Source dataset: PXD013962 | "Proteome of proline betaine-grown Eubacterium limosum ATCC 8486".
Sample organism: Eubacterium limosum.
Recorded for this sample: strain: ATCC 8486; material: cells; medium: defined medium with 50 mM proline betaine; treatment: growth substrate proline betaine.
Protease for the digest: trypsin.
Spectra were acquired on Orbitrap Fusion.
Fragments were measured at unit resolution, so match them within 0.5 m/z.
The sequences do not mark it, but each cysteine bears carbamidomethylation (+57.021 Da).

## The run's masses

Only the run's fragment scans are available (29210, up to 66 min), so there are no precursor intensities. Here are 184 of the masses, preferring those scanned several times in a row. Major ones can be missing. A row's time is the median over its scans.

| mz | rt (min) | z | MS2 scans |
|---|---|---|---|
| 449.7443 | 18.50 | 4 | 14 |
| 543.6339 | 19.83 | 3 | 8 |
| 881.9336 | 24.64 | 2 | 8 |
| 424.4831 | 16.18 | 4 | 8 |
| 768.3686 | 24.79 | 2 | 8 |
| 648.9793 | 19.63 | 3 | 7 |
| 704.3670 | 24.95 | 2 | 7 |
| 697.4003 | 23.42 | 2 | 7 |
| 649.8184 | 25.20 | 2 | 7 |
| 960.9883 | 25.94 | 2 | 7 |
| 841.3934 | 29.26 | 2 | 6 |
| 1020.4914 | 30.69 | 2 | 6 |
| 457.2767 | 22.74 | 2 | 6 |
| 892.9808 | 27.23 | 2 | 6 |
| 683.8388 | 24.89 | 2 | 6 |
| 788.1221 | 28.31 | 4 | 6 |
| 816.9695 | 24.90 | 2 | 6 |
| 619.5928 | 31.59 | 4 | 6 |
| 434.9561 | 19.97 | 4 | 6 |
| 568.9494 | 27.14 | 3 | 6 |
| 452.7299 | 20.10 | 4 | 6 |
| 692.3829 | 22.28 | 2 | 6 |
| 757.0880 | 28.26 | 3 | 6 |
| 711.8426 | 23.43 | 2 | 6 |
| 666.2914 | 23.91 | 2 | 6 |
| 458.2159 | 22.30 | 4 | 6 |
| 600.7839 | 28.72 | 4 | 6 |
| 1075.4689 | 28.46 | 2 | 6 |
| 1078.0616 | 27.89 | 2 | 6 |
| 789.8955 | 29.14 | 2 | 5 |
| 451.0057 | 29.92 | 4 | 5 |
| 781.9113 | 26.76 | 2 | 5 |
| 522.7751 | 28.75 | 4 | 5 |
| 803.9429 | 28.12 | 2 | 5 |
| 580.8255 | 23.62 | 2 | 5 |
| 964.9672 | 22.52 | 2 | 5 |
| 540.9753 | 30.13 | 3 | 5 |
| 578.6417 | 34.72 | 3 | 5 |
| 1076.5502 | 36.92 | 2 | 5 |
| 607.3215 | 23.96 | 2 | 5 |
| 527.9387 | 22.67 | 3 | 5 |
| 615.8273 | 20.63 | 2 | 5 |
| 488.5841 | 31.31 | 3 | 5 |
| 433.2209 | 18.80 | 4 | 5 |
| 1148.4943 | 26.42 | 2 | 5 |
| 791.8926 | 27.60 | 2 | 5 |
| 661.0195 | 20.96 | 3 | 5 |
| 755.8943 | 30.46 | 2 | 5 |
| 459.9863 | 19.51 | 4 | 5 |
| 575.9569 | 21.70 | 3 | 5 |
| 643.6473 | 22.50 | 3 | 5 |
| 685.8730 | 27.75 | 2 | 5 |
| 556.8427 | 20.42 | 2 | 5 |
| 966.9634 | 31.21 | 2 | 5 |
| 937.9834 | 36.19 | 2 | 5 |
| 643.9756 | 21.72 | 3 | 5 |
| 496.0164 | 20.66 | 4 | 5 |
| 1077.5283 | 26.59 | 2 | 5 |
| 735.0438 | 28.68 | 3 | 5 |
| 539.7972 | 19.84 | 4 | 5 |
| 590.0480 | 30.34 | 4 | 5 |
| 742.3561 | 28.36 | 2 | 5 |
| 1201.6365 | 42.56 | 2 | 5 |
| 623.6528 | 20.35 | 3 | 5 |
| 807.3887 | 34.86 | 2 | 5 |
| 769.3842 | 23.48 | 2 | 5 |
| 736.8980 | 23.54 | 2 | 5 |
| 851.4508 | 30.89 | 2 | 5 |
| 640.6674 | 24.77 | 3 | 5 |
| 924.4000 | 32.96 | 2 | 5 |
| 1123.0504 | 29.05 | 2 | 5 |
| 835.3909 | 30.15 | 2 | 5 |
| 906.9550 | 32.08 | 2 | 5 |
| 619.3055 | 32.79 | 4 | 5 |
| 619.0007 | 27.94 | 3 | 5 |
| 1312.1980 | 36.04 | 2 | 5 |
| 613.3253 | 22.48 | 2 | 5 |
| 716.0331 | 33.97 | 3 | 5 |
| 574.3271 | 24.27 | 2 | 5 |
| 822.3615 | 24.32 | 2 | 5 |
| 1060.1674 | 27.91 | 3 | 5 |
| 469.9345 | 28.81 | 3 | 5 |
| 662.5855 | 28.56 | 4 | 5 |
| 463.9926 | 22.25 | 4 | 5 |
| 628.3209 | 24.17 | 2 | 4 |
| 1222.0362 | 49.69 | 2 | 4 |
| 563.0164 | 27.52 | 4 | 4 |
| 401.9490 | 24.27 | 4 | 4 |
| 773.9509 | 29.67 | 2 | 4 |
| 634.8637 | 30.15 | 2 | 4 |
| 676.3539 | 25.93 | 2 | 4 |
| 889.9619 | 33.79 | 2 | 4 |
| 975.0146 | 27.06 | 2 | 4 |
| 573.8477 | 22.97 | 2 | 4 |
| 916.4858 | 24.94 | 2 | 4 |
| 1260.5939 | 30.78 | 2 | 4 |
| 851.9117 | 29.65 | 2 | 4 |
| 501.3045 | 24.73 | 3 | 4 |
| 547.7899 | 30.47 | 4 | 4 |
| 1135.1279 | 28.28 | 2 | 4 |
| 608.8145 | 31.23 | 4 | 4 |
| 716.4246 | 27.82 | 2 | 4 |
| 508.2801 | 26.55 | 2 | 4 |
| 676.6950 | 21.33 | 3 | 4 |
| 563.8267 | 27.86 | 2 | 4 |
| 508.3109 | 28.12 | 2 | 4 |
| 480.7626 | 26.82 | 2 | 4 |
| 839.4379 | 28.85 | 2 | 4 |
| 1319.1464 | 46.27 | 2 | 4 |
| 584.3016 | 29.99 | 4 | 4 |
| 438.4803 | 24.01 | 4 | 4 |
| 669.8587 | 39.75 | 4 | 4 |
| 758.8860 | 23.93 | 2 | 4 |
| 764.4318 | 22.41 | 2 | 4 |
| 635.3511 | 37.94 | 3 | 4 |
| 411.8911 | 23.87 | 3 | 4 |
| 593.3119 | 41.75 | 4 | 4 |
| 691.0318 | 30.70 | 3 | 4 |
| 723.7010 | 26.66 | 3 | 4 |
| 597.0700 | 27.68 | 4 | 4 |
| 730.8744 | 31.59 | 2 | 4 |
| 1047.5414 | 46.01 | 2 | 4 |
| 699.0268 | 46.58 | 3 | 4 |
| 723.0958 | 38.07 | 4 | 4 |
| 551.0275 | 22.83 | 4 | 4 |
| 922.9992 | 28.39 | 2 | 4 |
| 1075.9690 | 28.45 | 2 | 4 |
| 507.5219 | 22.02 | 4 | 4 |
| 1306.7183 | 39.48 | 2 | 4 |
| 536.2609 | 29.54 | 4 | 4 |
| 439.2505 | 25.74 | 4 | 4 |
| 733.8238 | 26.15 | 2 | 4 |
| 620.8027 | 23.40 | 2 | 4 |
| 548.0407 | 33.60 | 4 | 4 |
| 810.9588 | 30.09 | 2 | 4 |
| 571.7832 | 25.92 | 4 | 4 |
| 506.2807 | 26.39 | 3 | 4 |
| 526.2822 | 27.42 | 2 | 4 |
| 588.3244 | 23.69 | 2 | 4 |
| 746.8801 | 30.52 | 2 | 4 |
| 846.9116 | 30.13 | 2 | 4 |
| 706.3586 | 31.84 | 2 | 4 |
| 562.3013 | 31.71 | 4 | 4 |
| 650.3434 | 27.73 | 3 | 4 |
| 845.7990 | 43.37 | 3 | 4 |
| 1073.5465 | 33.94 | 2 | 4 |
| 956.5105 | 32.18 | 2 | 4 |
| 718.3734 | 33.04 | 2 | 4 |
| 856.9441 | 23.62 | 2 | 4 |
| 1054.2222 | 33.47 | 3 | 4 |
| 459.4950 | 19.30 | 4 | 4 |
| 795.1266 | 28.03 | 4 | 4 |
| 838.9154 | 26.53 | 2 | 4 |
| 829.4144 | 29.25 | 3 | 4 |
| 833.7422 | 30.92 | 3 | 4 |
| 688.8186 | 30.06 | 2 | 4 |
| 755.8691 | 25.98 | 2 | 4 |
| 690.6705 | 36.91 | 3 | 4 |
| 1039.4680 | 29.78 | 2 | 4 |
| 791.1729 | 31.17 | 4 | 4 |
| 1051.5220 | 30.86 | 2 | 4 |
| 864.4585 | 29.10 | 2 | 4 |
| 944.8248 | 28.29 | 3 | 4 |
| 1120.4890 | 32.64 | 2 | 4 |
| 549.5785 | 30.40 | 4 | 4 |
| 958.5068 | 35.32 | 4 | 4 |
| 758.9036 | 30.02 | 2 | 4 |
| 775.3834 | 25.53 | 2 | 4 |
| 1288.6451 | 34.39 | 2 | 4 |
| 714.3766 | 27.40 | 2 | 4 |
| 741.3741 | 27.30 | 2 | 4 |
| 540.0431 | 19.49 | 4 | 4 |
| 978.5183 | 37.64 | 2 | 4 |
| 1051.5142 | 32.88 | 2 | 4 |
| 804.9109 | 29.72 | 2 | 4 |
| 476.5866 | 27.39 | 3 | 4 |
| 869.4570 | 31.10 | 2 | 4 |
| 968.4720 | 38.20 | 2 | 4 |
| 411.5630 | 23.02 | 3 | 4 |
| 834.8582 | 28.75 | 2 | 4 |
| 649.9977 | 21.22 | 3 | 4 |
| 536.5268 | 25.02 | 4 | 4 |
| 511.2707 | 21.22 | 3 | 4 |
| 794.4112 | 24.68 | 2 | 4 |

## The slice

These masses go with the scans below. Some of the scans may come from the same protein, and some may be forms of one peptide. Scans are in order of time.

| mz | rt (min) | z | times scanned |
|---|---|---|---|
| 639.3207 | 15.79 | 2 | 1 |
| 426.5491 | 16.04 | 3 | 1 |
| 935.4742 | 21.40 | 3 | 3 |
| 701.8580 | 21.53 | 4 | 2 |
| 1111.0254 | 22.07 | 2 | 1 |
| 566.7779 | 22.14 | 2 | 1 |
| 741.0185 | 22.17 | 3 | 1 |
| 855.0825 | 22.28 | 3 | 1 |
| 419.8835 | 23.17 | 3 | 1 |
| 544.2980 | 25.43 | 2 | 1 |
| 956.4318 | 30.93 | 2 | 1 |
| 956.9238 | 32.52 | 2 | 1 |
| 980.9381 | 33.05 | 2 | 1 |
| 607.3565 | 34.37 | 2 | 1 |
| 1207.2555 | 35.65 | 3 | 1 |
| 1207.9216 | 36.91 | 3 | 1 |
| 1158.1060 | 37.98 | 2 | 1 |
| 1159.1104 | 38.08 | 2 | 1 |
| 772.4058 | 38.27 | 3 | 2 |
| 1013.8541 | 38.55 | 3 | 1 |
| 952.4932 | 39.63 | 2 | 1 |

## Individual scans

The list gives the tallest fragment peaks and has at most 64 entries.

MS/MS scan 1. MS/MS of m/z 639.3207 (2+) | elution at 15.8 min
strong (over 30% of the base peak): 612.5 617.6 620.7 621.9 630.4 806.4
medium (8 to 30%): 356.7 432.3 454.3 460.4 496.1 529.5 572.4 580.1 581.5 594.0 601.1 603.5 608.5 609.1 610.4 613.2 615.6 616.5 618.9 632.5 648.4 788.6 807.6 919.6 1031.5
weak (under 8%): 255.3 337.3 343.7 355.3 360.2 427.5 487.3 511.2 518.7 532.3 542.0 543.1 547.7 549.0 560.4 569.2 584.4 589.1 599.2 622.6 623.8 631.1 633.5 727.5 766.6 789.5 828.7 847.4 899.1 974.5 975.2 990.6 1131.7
Peak identities: 432.3 -> y3 +KER, 648.4 -> y5 +SE, 806.4 -> y7 +GT, 919.6 -> y8 +L, 460.4 -> y8^2+, 990.6 -> y9 +A, 496.1 -> y9^2+, 560.4 -> y10^2+ +E, 974.5 -> b10, 580.1 -> y11-H2O^2+, 454.3 -> b5-H2O, 807.6 -> y7 iso1
ID: TGEALGTSEKER, probability 99%

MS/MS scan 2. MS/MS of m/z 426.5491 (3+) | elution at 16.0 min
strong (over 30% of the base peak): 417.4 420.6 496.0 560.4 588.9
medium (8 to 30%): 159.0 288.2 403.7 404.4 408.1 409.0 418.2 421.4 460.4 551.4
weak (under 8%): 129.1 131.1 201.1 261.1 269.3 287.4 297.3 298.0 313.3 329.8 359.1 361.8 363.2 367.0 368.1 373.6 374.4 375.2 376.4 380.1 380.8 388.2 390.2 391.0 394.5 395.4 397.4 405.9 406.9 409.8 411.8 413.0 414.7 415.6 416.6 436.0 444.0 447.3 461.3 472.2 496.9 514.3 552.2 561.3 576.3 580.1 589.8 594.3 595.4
Same neutral mass as scan 1, at another charge and at about the same time. Recurring here: that scan's y8^2+, y9^2+ and y10^2+.
Peak identities: 403.7 -> y7^2+, 460.4 -> y8^2+ +L, 496.0 -> y9^2+ +A, 560.4 -> y10^2+ +E, 588.9 -> y11^2+ +G, 159.0 -> b2 +TG, 288.2 -> b3 +E, 472.2 -> b5 +AL, 551.4 -> y10-H2O^2+, 420.6 -> parent-H2O^3+
ID: TGEALGTSEKER, probability 99%

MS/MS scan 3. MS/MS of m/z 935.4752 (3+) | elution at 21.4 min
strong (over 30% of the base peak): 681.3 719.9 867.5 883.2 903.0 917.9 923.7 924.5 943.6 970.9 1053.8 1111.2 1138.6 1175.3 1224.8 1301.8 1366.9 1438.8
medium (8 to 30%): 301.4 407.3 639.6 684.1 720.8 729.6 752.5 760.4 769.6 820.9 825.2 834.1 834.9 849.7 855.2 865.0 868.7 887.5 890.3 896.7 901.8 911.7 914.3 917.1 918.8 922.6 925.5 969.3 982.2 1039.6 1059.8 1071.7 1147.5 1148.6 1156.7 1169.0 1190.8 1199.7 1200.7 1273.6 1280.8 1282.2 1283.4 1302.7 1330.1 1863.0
Peak identities: 407.3 -> y3 +PYK, 867.5 -> y8, 924.5 -> y9 +G, 1039.6 -> y10 +D, 1138.6 -> y11 +V, 1301.8 -> y12 +Y, 1438.8 -> y13 +H, 719.9 -> y13^2+, 769.6 -> y14^2+ +V, 1053.8 -> y19^2+, 1111.2 -> y20^2+ +D, 1175.3 -> y21^2+ +K, 1224.8 -> y22^2+ +V, 1282.2 -> y23^2+ +D, 855.2 -> y23^3+, 943.6 -> b8, 1071.7 -> b9 +K, 1366.9 -> b12 +PVV, 684.1 -> b12^2+, 752.5 -> b13^2+ +H, 834.1 -> b14^2+ +Y, 1199.7 -> b22^2+, 1330.1 -> b24^2+ +PY, 922.6 -> y17-H2O^2+, 825.2 -> b14-H2O^2+, 1863.0 -> b16-H2O, 1190.8 -> b22-H2O^2+, 868.7 -> y8 iso1, 1302.7 -> y12 iso1
ID: LKDVKDEDKPVVHYVDGQSGTSPYK, probability 99%

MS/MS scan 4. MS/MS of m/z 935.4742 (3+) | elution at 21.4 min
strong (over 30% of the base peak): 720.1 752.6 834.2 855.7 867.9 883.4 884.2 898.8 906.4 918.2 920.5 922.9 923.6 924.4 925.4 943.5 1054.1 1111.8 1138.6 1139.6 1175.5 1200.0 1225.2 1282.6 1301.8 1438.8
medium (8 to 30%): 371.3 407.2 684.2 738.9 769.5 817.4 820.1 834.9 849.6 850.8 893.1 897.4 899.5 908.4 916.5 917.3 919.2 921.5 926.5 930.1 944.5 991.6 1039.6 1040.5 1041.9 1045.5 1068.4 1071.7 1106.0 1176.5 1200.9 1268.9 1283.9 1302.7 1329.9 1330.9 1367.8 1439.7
The same precursor as scan 3 and at about the same time. The peaks in common include scan 3's y10, y11, y12, y13, y13^2+, y14^2+, y21^2+ and y23^2+.
Peak identities: 407.2 -> y3 +PYK, 924.4 -> y9, 1039.6 -> y10 +D, 1138.6 -> y11 +V, 1301.8 -> y12 +Y, 1438.8 -> y13 +H, 720.1 -> y13^2+, 769.5 -> y14^2+ +V, 1175.5 -> y21^2+, 1282.6 -> y23^2+ +DV, 943.5 -> b8, 1071.7 -> b9 +K, 684.2 -> b12^2+ +PVV, 752.6 -> b13^2+ +H, 834.2 -> b14^2+ +Y, 883.4 -> b15^2+ +V, 1106.0 -> b20^2+, 1200.0 -> b22^2+ +TS, 1329.9 -> b24^2+ +PY, 1068.4 -> b19-H2O^2+, 925.4 -> y9 iso1, 944.5 -> b8 iso1, 1139.6 -> y11 iso1, 1302.7 -> y12 iso1, 1439.7 -> y13 iso1
ID: LKDVKDEDKPVVHYVDGQSGTSPYK, probability 99%

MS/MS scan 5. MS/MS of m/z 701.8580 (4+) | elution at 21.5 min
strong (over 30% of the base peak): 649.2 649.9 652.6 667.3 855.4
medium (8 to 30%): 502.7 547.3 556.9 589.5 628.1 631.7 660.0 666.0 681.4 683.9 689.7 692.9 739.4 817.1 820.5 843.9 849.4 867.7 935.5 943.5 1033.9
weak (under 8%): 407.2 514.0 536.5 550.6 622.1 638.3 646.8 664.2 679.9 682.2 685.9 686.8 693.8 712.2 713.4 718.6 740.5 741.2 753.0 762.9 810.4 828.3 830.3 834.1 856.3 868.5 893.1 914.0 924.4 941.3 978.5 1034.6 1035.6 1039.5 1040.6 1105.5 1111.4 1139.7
Same neutral mass as scan 3, in a different charge state and at about the same time. The peaks in common include that scan's b8, b14^2+, y3, y10 and y23^3+.
Peak identities: 407.2 -> y3 +PYK, 652.6 -> y6 +GTS, 739.4 -> y7 +S, 1039.5 -> y10 +DGQ, 660.0 -> y18^3+, 817.1 -> y22^3+, 855.4 -> y23^3+ +D, 943.5 -> b8, 834.1 -> b14^2+, 589.5 -> b15^3+ +V, 941.3 -> b16^2+ +D, 628.1 -> b16^3+, 1033.9 -> b18^2+ +GQ, 689.7 -> b18^3+, 681.4 -> b6-H2O, 849.4 -> y8-H2O or y23-H2O^3+, 867.7 -> y16^2+ or y8, 740.5 -> y7 iso1
ID: LKDVKDEDKPVVHYVDGQSGTSPYK, probability 99%

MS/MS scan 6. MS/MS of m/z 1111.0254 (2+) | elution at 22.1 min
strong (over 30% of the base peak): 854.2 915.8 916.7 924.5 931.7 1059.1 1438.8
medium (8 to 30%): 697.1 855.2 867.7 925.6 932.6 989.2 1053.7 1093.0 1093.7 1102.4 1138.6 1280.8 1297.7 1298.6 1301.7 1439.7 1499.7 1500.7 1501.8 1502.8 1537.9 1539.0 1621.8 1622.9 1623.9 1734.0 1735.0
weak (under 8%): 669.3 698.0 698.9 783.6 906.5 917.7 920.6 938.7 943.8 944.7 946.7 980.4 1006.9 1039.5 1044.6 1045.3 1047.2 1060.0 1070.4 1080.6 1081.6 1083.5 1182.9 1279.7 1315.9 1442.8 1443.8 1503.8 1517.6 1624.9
Compared with scan 4, this peptide measures about 583.36 Da lighter. The peaks in common include scan 4's y9, y10, y11, y12 and y13.
Peak identities: 924.5 -> y9, 1039.5 -> y10 +D, 1138.6 -> y11 +V, 1301.7 -> y12 +Y, 1438.8 -> y13 +H, 1537.9 -> y14 +V, 1734.0 -> y16 +PV, 931.7 -> y17^2+ +K, 989.2 -> y18^2+ +D, 1053.7 -> y19^2+ +E, 783.6 -> b7, 920.6 -> b8 +H, 1083.5 -> b9 +Y, 1297.7 -> b11 +VD, 906.5 -> y9-H2O, 1044.6 -> y19-H2O^2+, 1279.7 -> b11-H2O, 867.7 -> y8 or y16^2+, 1102.4 -> parent-H2O^2+, 925.6 -> y9 iso1, 1298.6 -> b11 iso1, 1439.7 -> y13 iso1, 1539.0 -> y14 iso1, 1735.0 -> y16 iso1
ID: DEDKPVVHYVDGQSGTSPYK, probability 99%

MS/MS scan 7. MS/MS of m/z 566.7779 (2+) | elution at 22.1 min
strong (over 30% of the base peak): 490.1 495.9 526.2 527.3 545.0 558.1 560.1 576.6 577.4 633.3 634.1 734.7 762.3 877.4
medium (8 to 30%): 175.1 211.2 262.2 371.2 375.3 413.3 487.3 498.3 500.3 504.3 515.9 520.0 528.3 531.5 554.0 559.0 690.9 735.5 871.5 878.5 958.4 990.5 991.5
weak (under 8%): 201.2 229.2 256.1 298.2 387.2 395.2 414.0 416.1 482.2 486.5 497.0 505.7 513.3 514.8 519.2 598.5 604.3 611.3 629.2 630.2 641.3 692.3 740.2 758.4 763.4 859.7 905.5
Peak identities: 175.1 -> y1 +R, 262.2 -> y2 +S, 375.3 -> y3 +I, 504.3 -> y4 +E, 633.3 -> y5 +E, 762.3 -> y6 +E, 877.4 -> y7 +D, 990.5 -> y8 +L, 495.9 -> y8^2+, 531.5 -> y9^2+ +A, 256.1 -> b3 +AAL, 371.2 -> b4 +D, 500.3 -> b5 +E, 629.2 -> b6 +E, 758.4 -> b7 +E, 871.5 -> b8 +I, 958.4 -> b9 +S, 487.3 -> y4-NH3, 482.2 -> b5-H2O, 611.3 -> b6-H2O, 558.1 -> parent-H2O^2+, 763.4 -> y6 iso1, 878.5 -> y7 iso1, 991.5 -> y8 iso1
ID: AALDEEEISR, probability 99%

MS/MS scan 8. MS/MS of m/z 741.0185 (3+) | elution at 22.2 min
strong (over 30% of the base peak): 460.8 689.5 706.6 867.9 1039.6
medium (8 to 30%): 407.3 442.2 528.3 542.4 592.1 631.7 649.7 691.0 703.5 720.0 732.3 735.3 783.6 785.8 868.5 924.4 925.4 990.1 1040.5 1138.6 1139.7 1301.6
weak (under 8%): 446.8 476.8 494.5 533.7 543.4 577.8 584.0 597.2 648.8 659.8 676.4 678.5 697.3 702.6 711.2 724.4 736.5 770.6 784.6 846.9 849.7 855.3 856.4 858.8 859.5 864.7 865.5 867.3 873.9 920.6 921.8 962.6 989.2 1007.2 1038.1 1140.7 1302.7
The same neutral mass as scan 6, at another charge and at about the same time. Shared peaks include scan 6's b8, y9, y10, y11, y12 and y18^2+.
Peak identities: 407.3 -> y3 +PYK, 494.5 -> y4 +S, 924.4 -> y9, 1039.6 -> y10 +D, 1138.6 -> y11 +V, 1301.6 -> y12 +Y, 720.0 -> y13^2+ +H, 989.2 -> y18^2+, 920.6 -> b8, 460.8 -> b8^2+, 542.4 -> b9^2+ +Y, 592.1 -> b10^2+ +V, 649.7 -> b11^2+ +D, 785.8 -> b14^2+ +GQS, 864.7 -> b16^2+ +GT, 1038.1 -> b19^2+ +SPY, 735.3 -> parent-H2O^3+, 921.8 -> b8 iso1, 1040.5 -> y10 iso1, 1139.7 -> y11 iso1, 1302.7 -> y12 iso1
ID: DEDKPVVHYVDGQSGTSPYK, probability 99%

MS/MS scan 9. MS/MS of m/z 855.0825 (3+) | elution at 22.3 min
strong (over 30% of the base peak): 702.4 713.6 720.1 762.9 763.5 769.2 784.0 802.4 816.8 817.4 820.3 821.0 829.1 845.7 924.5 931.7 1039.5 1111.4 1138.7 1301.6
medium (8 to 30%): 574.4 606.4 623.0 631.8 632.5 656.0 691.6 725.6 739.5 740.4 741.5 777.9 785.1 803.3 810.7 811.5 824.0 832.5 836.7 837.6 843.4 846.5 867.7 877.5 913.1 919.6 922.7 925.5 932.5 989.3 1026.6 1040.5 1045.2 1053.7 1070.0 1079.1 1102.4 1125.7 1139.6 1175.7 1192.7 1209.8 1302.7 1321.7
Compared with scan 4, the neutral mass is about 241.18 Da lighter. Shared peaks include scan 4's y9, y10, y11, y12, y13^2+ and y14^2+. Moved by the same mass, divided by the ion's charge: scan 4's b8 to 702.4 (b6 here), b13^2+ to 631.8 (b11^2+ here), b14^2+ to 713.6 (b12^2+ here), b15^2+ to 762.9 (b13^2+ here), b22^2+ to 1079.1 (b20^2+ here).
Peak identities: 739.5 -> y7, 924.5 -> y9 +GQ, 1039.5 -> y10 +D, 1138.7 -> y11 +V, 1301.6 -> y12 +Y, 720.1 -> y13^2+ +H, 769.2 -> y14^2+ +V, 867.7 -> y16^2+ +PV, 931.7 -> y17^2+ +K, 989.3 -> y18^2+ +D, 1053.7 -> y19^2+ +E, 1111.4 -> y20^2+ +D, 784.0 -> y21^3+ +K, 816.8 -> y22^3+ +V, 702.4 -> b6, 1125.7 -> b10, 631.8 -> b11^2+ +H, 713.6 -> b12^2+ +Y, 762.9 -> b13^2+ +V, 820.3 -> b14^2+ +D, 913.1 -> b16^2+ +GQ, 1079.1 -> b20^2+, 623.0 -> b11-H2O^2+, 1070.0 -> b20-H2O^2+, 1026.6 -> b9 or b19-H2O^2+, 925.5 -> y9 iso1, 1040.5 -> y10 iso1, 1139.6 -> y11 iso1, 1302.7 -> y12 iso1
ID: DVKDEDKPVVHYVDGQSGTSPYK, probability 99%

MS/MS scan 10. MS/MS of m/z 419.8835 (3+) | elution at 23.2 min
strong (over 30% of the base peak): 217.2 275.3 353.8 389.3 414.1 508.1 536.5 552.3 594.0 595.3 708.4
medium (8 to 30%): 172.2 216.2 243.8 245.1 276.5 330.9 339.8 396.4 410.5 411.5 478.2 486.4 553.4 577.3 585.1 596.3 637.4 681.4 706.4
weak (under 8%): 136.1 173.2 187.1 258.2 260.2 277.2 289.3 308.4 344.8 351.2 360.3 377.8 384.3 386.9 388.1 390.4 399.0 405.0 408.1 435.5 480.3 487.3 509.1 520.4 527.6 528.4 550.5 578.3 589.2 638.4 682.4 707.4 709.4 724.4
Peak identities: 389.3 -> y3 +LEK, 552.3 -> y4 +Y, 681.4 -> y5 +E, 536.5 -> y8^2+ +KYV, 594.0 -> y9^2+ +D, 396.4 -> y9^3+, 187.1 -> b2 +AD, 478.2 -> b4 +KY, 577.3 -> b5 +V, 289.3 -> b5^2+, 706.4 -> b6 +E, 353.8 -> b6^2+, 258.2 -> y2-H2O, 414.1 -> parent-H2O^3+, 136.1 -> Y immonium, 390.4 -> y3 iso1, 553.4 -> y4 iso1, 578.3 -> b5 iso1, 682.4 -> y5 iso1, 707.4 -> b6 iso1
ID: ADKYVEYLEK, probability 99%

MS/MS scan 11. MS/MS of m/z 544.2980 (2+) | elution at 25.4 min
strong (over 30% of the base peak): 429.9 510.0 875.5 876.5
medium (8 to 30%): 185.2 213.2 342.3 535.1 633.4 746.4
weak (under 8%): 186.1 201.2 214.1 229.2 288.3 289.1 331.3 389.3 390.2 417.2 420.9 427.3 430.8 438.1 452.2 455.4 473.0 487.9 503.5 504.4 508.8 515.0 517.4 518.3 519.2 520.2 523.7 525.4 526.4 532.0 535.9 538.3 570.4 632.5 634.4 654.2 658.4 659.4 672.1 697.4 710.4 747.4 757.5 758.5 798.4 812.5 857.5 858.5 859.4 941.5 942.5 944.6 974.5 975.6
Peak identities: 518.3 -> y4, 633.4 -> y5 +D, 746.4 -> y6 +I, 875.5 -> y7 +E, 974.5 -> y8 +V, 213.2 -> b2 +IV, 342.3 -> b3 +E, 455.4 -> b4 +I, 570.4 -> b5 +D, 941.5 -> b8 +EIE, 857.5 -> y7-H2O, 858.5 -> y7-NH3, 185.2 -> a2, 427.3 -> a4, 535.1 -> parent-H2O^2+, 634.4 -> y5 iso1, 747.4 -> y6 iso1, 859.4 -> y7-NH3 iso1, 876.5 -> y7 iso1, 942.5 -> b8 iso1, 975.6 -> y8 iso1
ID: IVEIDEIEK, probability 99%

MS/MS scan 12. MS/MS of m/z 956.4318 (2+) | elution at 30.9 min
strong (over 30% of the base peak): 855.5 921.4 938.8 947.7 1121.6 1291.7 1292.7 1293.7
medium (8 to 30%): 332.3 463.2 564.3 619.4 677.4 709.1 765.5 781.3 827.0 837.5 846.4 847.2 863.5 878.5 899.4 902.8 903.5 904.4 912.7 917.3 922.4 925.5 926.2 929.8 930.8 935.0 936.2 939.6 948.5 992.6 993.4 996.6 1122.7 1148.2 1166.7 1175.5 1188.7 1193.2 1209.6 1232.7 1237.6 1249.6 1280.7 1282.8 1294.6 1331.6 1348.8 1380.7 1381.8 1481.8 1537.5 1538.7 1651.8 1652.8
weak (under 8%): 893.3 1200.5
Peak identities: 332.3 -> y4, 463.2 -> y5 +M, 564.3 -> y6 +T, 677.4 -> y7 +L, 863.5 -> y8 +W, 992.6 -> y9 +E, 1121.6 -> y10 +E, 1249.6 -> y11 +Q, 1380.7 -> y12 +M, 1481.8 -> y13 +T, 1538.7 -> y14 +G, 1652.8 -> y15 +N, 827.0 -> y15^2+, 855.5 -> y16^2+ +G, 1348.8 -> b12, 1651.8 -> b15 +TMA, 1232.7 -> y11-NH3, 903.5 -> b9-NH3, 1331.6 -> b12-NH3, 846.4 -> y8-NH3 or y16-H2O^2+, 947.7 -> parent-H2O^2+, 904.4 -> b9-NH3 iso1, 993.4 -> y9 iso1, 1122.7 -> y10 iso1, 1381.8 -> y12 iso1
ID: TTGNGTMQEEWLTMAGGK, probability 99%

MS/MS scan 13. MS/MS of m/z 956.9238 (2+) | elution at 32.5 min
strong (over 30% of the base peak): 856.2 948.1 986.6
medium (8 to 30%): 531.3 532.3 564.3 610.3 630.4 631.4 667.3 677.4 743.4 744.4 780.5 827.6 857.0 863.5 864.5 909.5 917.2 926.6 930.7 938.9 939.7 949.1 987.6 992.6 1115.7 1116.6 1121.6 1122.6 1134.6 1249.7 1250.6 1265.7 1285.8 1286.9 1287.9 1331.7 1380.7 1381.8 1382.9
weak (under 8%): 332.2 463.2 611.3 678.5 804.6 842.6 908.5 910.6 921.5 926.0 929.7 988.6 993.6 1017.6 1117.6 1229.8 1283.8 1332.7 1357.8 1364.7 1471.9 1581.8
Relative to scan 12, the neutral mass is about 0.98 Da heavier. Shared peaks include scan 12's y5, y6, y7, y8, y9, y10, y11 and y12.
Peak identities: 332.2 -> y4, 463.2 -> y5 +M, 564.3 -> y6 +T, 677.4 -> y7 +L, 863.5 -> y8 +W, 992.6 -> y9 +E, 1121.6 -> y10 +E, 1249.7 -> y11 +Q, 1380.7 -> y12 +M, 827.6 -> y15^2+ +N(+0.98)GT, 856.2 -> y16^2+ +G, 921.5 -> b9, 1581.8 -> b14, 1331.7 -> b12-H2O, 948.1 -> parent-H2O^2+, 678.5 -> y7 iso1, 864.5 -> y8 iso1, 993.6 -> y9 iso1, 1122.6 -> y10 iso1, 1250.6 -> y11 iso1
ID: TTGN(+0.98)GTMQEEWLTMAGGK, probability 60%; alternatively TTGNGTMQ(+0.98)EEWLTMAGGK, probability 25%

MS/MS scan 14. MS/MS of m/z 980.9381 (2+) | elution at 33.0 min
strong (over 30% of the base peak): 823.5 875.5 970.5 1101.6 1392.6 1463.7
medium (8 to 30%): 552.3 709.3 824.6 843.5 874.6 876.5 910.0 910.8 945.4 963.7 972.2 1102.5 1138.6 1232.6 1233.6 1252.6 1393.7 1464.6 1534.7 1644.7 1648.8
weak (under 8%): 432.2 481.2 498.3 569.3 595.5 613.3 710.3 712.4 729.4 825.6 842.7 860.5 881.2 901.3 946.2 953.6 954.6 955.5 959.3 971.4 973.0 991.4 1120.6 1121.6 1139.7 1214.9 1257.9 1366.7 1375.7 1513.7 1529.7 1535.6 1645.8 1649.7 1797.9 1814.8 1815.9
Peak identities: 432.2 -> y4, 595.5 -> y5 +Y, 709.3 -> y6 +N, 823.5 -> y7 +N, 970.5 -> y8 +F, 1101.6 -> y9 +M, 1232.6 -> y10 +M, 1392.6 -> y11 +C, 1463.7 -> y12 +A, 1534.7 -> y13 +A, 1648.8 -> y14 +N, 910.0 -> y16^2+ +GL, 945.4 -> y17^2+ +A, 498.3 -> b6, 569.3 -> b7 +A, 729.4 -> b8 +C, 860.5 -> b9 +M, 991.4 -> b10 +M, 1138.6 -> b11 +F, 1252.6 -> b12 +N, 1366.7 -> b13 +N, 1529.7 -> b14 +Y, 1644.7 -> b15 +D, 1814.8 -> b17 +GL, 953.6 -> y8-NH3, 1375.7 -> y11-NH3, 481.2 -> b6-NH3, 552.3 -> b7-NH3, 712.4 -> b8-NH3, 843.5 -> b9-NH3, 1120.6 -> b11-H2O, 1121.6 -> b11-NH3, 1797.9 -> b17-NH3, 972.2 -> parent-H2O^2+, 710.3 -> y6 iso1, 824.6 -> y7 iso1, 971.4 -> y8 iso1, 1102.5 -> y9 iso1, 1139.7 -> b11 iso1, 1233.6 -> y10 iso1, 1393.7 -> y11 iso1, 1464.6 -> y12 iso1, 1535.6 -> y13 iso1, 1645.8 -> b15 iso1, 1649.7 -> y14 iso1, 1815.9 -> b17 iso1
ID: AAGLNAACMMFNNYDGLK, probability 99%

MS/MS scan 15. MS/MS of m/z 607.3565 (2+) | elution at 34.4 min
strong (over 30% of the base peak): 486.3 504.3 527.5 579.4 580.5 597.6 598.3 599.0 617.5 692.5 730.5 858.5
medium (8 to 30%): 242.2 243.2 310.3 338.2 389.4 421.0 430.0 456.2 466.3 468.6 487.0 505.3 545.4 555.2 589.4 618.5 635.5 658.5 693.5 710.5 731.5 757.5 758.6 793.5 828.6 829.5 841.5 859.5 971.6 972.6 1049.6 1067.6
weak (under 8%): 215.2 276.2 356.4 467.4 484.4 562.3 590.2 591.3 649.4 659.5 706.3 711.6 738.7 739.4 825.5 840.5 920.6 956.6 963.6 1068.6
Peak identities: 276.2 -> y2 +EK, 389.4 -> y3 +L, 504.3 -> y4 +D, 617.5 -> y5 +L, 730.5 -> y6 +L, 858.5 -> y7 +Q, 430.0 -> y7^2+, 971.6 -> y8 +I, 243.2 -> b2 +EL, 356.4 -> b3 +I, 484.4 -> b4 +Q, 597.6 -> b5 +L, 710.5 -> b6 +L, 825.5 -> b7 +D, 1067.6 -> b9 +LE, 840.5 -> y7-H2O, 421.0 -> y7-H2O^2+, 338.2 -> b3-H2O, 466.3 -> b4-H2O, 579.4 -> b5-H2O, 692.5 -> b6-H2O, 920.6 -> b8-H2O, 1049.6 -> b9-H2O, 215.2 -> a2, 486.3 -> y8^2+ or y4-H2O, 598.3 -> parent-H2O^2+, 505.3 -> y4 iso1, 618.5 -> y5 iso1, 711.6 -> b6 iso1, 731.5 -> y6 iso1, 859.5 -> y7 iso1, 972.6 -> y8 iso1, 1068.6 -> b9 iso1
ID: ELIQLLDLEK, probability 99%

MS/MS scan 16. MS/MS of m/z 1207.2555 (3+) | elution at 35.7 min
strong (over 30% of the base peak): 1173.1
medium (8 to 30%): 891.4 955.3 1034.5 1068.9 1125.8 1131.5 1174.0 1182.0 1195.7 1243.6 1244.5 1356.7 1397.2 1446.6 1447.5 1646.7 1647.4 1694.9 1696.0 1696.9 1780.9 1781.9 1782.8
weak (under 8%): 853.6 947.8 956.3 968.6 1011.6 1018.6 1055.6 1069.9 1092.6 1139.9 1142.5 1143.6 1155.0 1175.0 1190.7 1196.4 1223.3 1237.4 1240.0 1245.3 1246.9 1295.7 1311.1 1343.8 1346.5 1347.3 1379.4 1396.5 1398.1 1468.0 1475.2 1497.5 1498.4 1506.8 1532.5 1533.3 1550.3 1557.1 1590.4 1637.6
Peak identities: 853.6 -> y7, 968.6 -> y8 +D, 1055.6 -> y9 +S, 1142.5 -> y10 +S, 1243.6 -> y11 +T, 1356.7 -> y12 +I, 1780.9 -> y16, 891.4 -> y16^2+, 955.3 -> y17^2+ +K, 1011.6 -> y18^2+ +L, 1068.9 -> y19^2+ +N, 1182.0 -> y21^2+ +LL, 1346.5 -> y24^2+ +AEE, 1446.6 -> y26^2+ +VT, 1532.5 -> y28^2+ +GD, 1646.7 -> y31^2+ +GGN, 1696.0 -> y32^2+ +V, 1694.9 -> b17-NH3, 1173.1 -> y21-H2O^2+ or y21-NH3^2+, 1143.6 -> y10 iso1, 1244.5 -> y11 iso1, 1781.9 -> y16 iso1
ID: QTVGGNGDVTAEELLNLKPDLVITSSDEDAEAYR, probability 99%

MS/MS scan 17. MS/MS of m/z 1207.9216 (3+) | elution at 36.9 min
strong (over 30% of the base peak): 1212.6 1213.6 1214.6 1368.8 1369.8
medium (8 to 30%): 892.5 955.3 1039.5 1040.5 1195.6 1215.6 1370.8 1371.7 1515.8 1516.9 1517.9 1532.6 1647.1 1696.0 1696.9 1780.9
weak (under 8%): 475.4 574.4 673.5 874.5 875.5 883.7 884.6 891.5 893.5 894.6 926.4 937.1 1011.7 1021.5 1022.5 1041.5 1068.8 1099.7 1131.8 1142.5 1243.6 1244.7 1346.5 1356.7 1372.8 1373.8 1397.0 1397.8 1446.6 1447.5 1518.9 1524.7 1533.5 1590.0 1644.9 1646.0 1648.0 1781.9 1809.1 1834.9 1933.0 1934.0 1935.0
Peak identities: 1142.5 -> y10, 1243.6 -> y11 +T, 1356.7 -> y12 +I, 1780.9 -> y16, 955.3 -> y17^2+ +K, 1011.7 -> y18^2+ +L, 1068.8 -> y19^2+ +N, 1346.5 -> y24^2+, 1397.0 -> y25^2+ +T, 1446.6 -> y26^2+ +V, 1532.6 -> y28^2+ +GD, 1590.0 -> y29^2+ +N(+0.98), 1647.1 -> y31^2+ +GG, 1696.0 -> y32^2+ or b17-NH3, 1244.7 -> y11 iso1, 1781.9 -> y16 iso1
ID: QTVGGN(+0.98)GDVTAEELLNLKPDLVITSSDEDAEAYR isolated at M+1, probability 45%; alternatively QTVGGNGDVTAEELLN(+0.98)LKPDLVITSSDEDAEAYR isolated at M+1, probability 40%

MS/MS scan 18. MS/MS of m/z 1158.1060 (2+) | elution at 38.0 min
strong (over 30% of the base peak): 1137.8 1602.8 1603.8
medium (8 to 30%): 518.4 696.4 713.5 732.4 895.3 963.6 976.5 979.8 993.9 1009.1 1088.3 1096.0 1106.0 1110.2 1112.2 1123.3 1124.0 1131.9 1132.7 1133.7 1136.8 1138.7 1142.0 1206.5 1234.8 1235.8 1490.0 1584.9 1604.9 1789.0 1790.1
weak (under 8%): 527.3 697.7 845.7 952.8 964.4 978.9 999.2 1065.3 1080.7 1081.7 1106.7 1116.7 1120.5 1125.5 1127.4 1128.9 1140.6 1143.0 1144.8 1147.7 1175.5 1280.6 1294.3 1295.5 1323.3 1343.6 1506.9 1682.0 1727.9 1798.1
Peak identities: 518.4 -> y5, 732.4 -> y7 +TL, 845.7 -> y8 +I, 976.5 -> y9 +M, 1602.8 -> y15, 1789.0 -> y16 +W, 895.3 -> y16^2+, 1065.3 -> y19^2+ +INL, 527.3 -> b5, 713.5 -> b6 +W, 1798.1 -> b16, 1584.9 -> y15-H2O, 696.4 -> b6-NH3, 1080.7 -> b10-H2O, 1603.8 -> y15 iso1, 1790.1 -> y16 iso1
ID: SVINLWPSSNQIMITLGAQDK, probability 90%

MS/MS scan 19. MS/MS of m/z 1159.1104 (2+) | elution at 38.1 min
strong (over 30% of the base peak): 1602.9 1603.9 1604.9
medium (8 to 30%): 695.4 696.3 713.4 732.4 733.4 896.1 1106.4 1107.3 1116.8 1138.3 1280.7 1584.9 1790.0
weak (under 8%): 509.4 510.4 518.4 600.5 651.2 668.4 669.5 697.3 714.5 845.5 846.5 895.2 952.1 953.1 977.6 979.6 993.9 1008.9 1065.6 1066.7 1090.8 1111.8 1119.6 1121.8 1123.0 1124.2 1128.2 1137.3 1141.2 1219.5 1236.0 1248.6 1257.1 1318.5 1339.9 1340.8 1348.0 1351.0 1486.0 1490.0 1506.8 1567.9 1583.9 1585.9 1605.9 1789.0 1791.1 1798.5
Peak identities: 518.4 -> y5, 732.4 -> y7 +TL, 845.5 -> y8 +I, 1506.8 -> y14, 1603.9 -> y15 +P, 1790.0 -> y16 +W, 952.1 -> y17^2+ +L, 1065.6 -> y19^2+ +IN, 713.4 -> b6, 1340.8 -> b12, 1584.9 -> b14 +MI, 1106.4 -> y20-H2O^2+, 509.4 -> b5-H2O, 695.4 -> b6-H2O, 1567.9 -> b14-NH3, 1604.9 -> y15 iso1, 1791.1 -> y16 iso1
ID: SVINLWPSSN(+0.98)QIMITLGAQDK isolated at M+1, probability 65%; alternatively SVINLWPSSNQ(+0.98)IMITLGAQDK isolated at M+1, probability 15%; alternatively SVINLWPSSNQIMITLGAQDK isolated at M+2, probability 5%

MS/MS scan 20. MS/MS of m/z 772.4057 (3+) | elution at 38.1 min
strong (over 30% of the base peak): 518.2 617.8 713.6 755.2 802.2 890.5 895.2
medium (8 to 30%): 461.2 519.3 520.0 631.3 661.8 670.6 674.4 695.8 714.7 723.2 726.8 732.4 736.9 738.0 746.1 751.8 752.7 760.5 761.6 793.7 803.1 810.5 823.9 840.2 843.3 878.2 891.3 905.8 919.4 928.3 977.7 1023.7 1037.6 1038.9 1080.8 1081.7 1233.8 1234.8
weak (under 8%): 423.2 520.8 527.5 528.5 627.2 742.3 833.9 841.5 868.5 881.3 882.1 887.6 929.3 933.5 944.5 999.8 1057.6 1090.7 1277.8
Same neutral mass as scan 18, in a different charge state and at about the same time. The peaks in common include scan 18's b5, b6, y5, y7 and y16^2+.
Peak identities: 461.2 -> y4, 518.2 -> y5 +G, 631.3 -> y6 +L, 732.4 -> y7 +T, 802.2 -> y15^2+, 895.2 -> y16^2+ +W, 527.5 -> b5, 713.6 -> b6 +W, 810.5 -> b7 +P, 670.6 -> b12^2+, 843.3 -> b15^2+ +MIT, 928.3 -> b17^2+ +LG, 999.8 -> y18-H2O^2+, 833.9 -> b15-H2O^2+, 890.5 -> b16-H2O^2+, 714.7 -> b6 iso1
ID: SVINLWPSSNQIMITLGAQDK, probability 90%

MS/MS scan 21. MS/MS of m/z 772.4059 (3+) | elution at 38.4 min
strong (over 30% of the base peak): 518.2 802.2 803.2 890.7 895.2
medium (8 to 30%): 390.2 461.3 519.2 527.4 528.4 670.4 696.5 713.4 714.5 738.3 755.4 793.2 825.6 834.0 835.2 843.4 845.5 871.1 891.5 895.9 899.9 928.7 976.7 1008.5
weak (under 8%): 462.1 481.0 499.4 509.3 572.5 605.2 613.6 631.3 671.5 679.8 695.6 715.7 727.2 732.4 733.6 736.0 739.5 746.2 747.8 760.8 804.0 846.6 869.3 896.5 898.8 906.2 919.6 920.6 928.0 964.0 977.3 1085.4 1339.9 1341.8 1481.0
Same precursor as scan 20 and at about the same time. Shared peaks include that scan's b15^2+, b17^2+, y4, y5, y6, y7, y15^2+ and y16^2+.
Peak identities: 390.2 -> y3 +QDK, 461.3 -> y4 +A, 518.2 -> y5 +G, 631.3 -> y6 +L, 732.4 -> y7 +T, 845.5 -> y8 +I, 976.7 -> y9 +M, 802.2 -> y15^2+, 895.2 -> y16^2+ +W, 1008.5 -> y18^2+ +NL, 527.4 -> b5, 713.4 -> b6 +W, 1339.9 -> b12, 670.4 -> b12^2+, 736.0 -> b13^2+ +M, 843.4 -> b15^2+ +IT, 899.9 -> b16^2+ +L, 928.0 -> b17^2+ +G, 509.3 -> b5-H2O, 695.6 -> b6-H2O, 696.5 -> b6-NH3, 834.0 -> b15-H2O^2+, 890.7 -> b16-H2O^2+, 499.4 -> a5, 519.2 -> y5 iso1, 846.6 -> y8 iso1
ID: SVINLWPSSNQIMITLGAQDK, probability 99%

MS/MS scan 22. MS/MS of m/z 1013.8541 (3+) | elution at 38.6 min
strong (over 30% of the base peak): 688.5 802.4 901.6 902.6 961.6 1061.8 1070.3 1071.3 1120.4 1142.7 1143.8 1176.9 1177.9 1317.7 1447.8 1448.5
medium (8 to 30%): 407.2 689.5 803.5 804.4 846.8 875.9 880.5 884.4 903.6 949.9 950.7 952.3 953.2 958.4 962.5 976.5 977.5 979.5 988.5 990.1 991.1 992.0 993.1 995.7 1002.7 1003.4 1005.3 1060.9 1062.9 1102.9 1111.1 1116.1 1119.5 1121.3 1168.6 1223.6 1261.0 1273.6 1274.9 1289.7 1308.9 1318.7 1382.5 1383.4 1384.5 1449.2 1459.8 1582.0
Peak identities: 407.2 -> y3 +MEK, 688.5 -> y6 +PAI, 802.4 -> y7 +N, 901.6 -> y8 +V, 1142.7 -> y10 +QI, 1273.6 -> y11 +M, 1459.8 -> y12 +W, 1223.6 -> y21^2+, 880.5 -> b8, 949.9 -> b16^2+, 1070.3 -> b18^2+ +QI, 1176.9 -> b20^2+ +VN, 1261.0 -> b22^2+ +PA, 1317.7 -> b23^2+ +I, 884.4 -> b15^2+ or y8-NH3, 689.5 -> y6 iso1, 803.5 -> y7 iso1, 902.6 -> y8 iso1
ID: QTAYMATLQKPSFIWMQIVNPAIMEK, probability 99%

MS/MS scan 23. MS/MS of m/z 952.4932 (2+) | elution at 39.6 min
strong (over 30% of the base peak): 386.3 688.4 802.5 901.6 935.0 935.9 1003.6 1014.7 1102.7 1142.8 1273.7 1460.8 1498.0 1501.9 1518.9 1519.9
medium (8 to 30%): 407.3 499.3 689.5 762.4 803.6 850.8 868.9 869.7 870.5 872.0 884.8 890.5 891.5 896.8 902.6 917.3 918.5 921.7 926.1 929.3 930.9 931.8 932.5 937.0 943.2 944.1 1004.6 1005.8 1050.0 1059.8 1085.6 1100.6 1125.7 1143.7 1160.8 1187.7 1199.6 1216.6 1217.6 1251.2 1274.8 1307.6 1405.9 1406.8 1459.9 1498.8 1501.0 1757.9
Against scan 22, the neutral mass is about 1135.57 Da lighter. Recurring here: scan 22's y3, y6, y7, y8, y10, y11 and y12.
Peak identities: 407.3 -> y3 +MEK, 688.4 -> y6 +PAI, 802.5 -> y7 +N, 901.6 -> y8 +V, 1014.7 -> y9 +I, 1142.8 -> y10 +Q, 1273.7 -> y11 +M, 1459.9 -> y12 +W, 762.4 -> b6, 890.5 -> b7 +Q, 1003.6 -> b8 +I, 1102.7 -> b9 +V, 1216.6 -> b10 +N, 1498.0 -> b13 +PAI, 1757.9 -> b15 +ME, 1125.7 -> y10-NH3, 1085.6 -> b9-NH3, 1199.6 -> b10-NH3, 689.5 -> y6 iso1, 803.6 -> y7 iso1, 902.6 -> y8 iso1, 1004.6 -> b8 iso1, 1143.7 -> y10 iso1, 1217.6 -> b10 iso1, 1274.8 -> y11 iso1, 1498.8 -> b13 iso1
ID: PSFIWMQIVNPAIMEK, probability 99%

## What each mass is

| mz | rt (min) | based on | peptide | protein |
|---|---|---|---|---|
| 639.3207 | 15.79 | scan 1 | TGEALGTSEKER | Fe/B12 periplasmic-binding domain-containing protein (A0AAC9QTA9) |
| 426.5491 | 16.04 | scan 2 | TGEALGTSEKER | Fe/B12 periplasmic-binding domain-containing protein (A0AAC9QTA9) |
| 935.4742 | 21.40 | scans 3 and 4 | LKDVKDEDKPVVHYVDGQSGTSPYK | Fe/B12 periplasmic-binding domain-containing protein (A0AAC9QTA9) |
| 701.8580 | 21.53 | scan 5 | LKDVKDEDKPVVHYVDGQSGTSPYK | Fe/B12 periplasmic-binding domain-containing protein (A0AAC9QTA9) |
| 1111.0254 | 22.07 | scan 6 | DEDKPVVHYVDGQSGTSPYK | Fe/B12 periplasmic-binding domain-containing protein (A0AAC9QTA9) |
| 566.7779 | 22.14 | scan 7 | AALDEEEISR | Magnesium transporter (A0AAC9W3Q9) |
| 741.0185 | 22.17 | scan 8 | DEDKPVVHYVDGQSGTSPYK | Fe/B12 periplasmic-binding domain-containing protein (A0AAC9QTA9) |
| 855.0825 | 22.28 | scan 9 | DVKDEDKPVVHYVDGQSGTSPYK | Fe/B12 periplasmic-binding domain-containing protein (A0AAC9QTA9) |
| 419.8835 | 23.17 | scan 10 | ADKYVEYLEK | Fe/B12 periplasmic-binding domain-containing protein (A0AAC9QTA9) |
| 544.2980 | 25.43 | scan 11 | IVEIDEIEK | Magnesium transporter (A0AAC9W3Q9) |
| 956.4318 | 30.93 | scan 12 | TTGNGTMQEEWLTMAGGK | Fe/B12 periplasmic-binding domain-containing protein (A0AAC9QTA9) |
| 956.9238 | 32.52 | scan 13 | TTGN(+0.98)GTMQEEWLTMAGGK (site uncertain) | Fe/B12 periplasmic-binding domain-containing protein (A0AAC9QTA9) |
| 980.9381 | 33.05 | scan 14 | AAGLNAACMMFNNYDGLK | Fe/B12 periplasmic-binding domain-containing protein (A0AAC9QTA9) |
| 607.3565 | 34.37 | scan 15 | ELIQLLDLEK | Magnesium transporter (A0AAC9W3Q9) |
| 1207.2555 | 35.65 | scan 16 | QTVGGNGDVTAEELLNLKPDLVITSSDEDAEAYR | Fe/B12 periplasmic-binding domain-containing protein (A0AAC9QTA9) |
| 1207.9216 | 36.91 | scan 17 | QTVGGN(+0.98)GDVTAEELLNLKPDLVITSSDEDAEAYR isolated at M+1 (uncertain) | Fe/B12 periplasmic-binding domain-containing protein (A0AAC9QTA9) |
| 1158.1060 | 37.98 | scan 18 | SVINLWPSSNQIMITLGAQDK | Fe/B12 periplasmic-binding domain-containing protein (A0AAC9QTA9) |
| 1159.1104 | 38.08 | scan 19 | SVINLWPSSN(+0.98)QIMITLGAQDK isolated at M+1 (uncertain) | Fe/B12 periplasmic-binding domain-containing protein (A0AAC9QTA9) |
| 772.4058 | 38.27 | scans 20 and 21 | SVINLWPSSNQIMITLGAQDK | Fe/B12 periplasmic-binding domain-containing protein (A0AAC9QTA9) |
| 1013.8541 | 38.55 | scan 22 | QTAYMATLQKPSFIWMQIVNPAIMEK | Fe/B12 periplasmic-binding domain-containing protein (A0AAC9QTA9) |
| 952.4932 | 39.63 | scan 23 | PSFIWMQIVNPAIMEK | Fe/B12 periplasmic-binding domain-containing protein (A0AAC9QTA9) |

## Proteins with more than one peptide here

- Scans 1, 2, 3, 4, 5, 6, 8, 9, 10, 12, 13, 14, 16, 17, 18, 19, 20, 21, 22 and 23: 11 peptides of Fe/B12 periplasmic-binding domain-containing protein (B2M23_06910, A0AAC9QTA9). These scans cover residues 59-157, 163-184 and 193-235 of its 365 residues.
- Scans 7, 11 and 15: 3 peptides of Magnesium transporter (B2M23_12570, A0AAC9W3Q9). These scans cover residues 12-20, 50-59 and 169-178 of its 310 residues.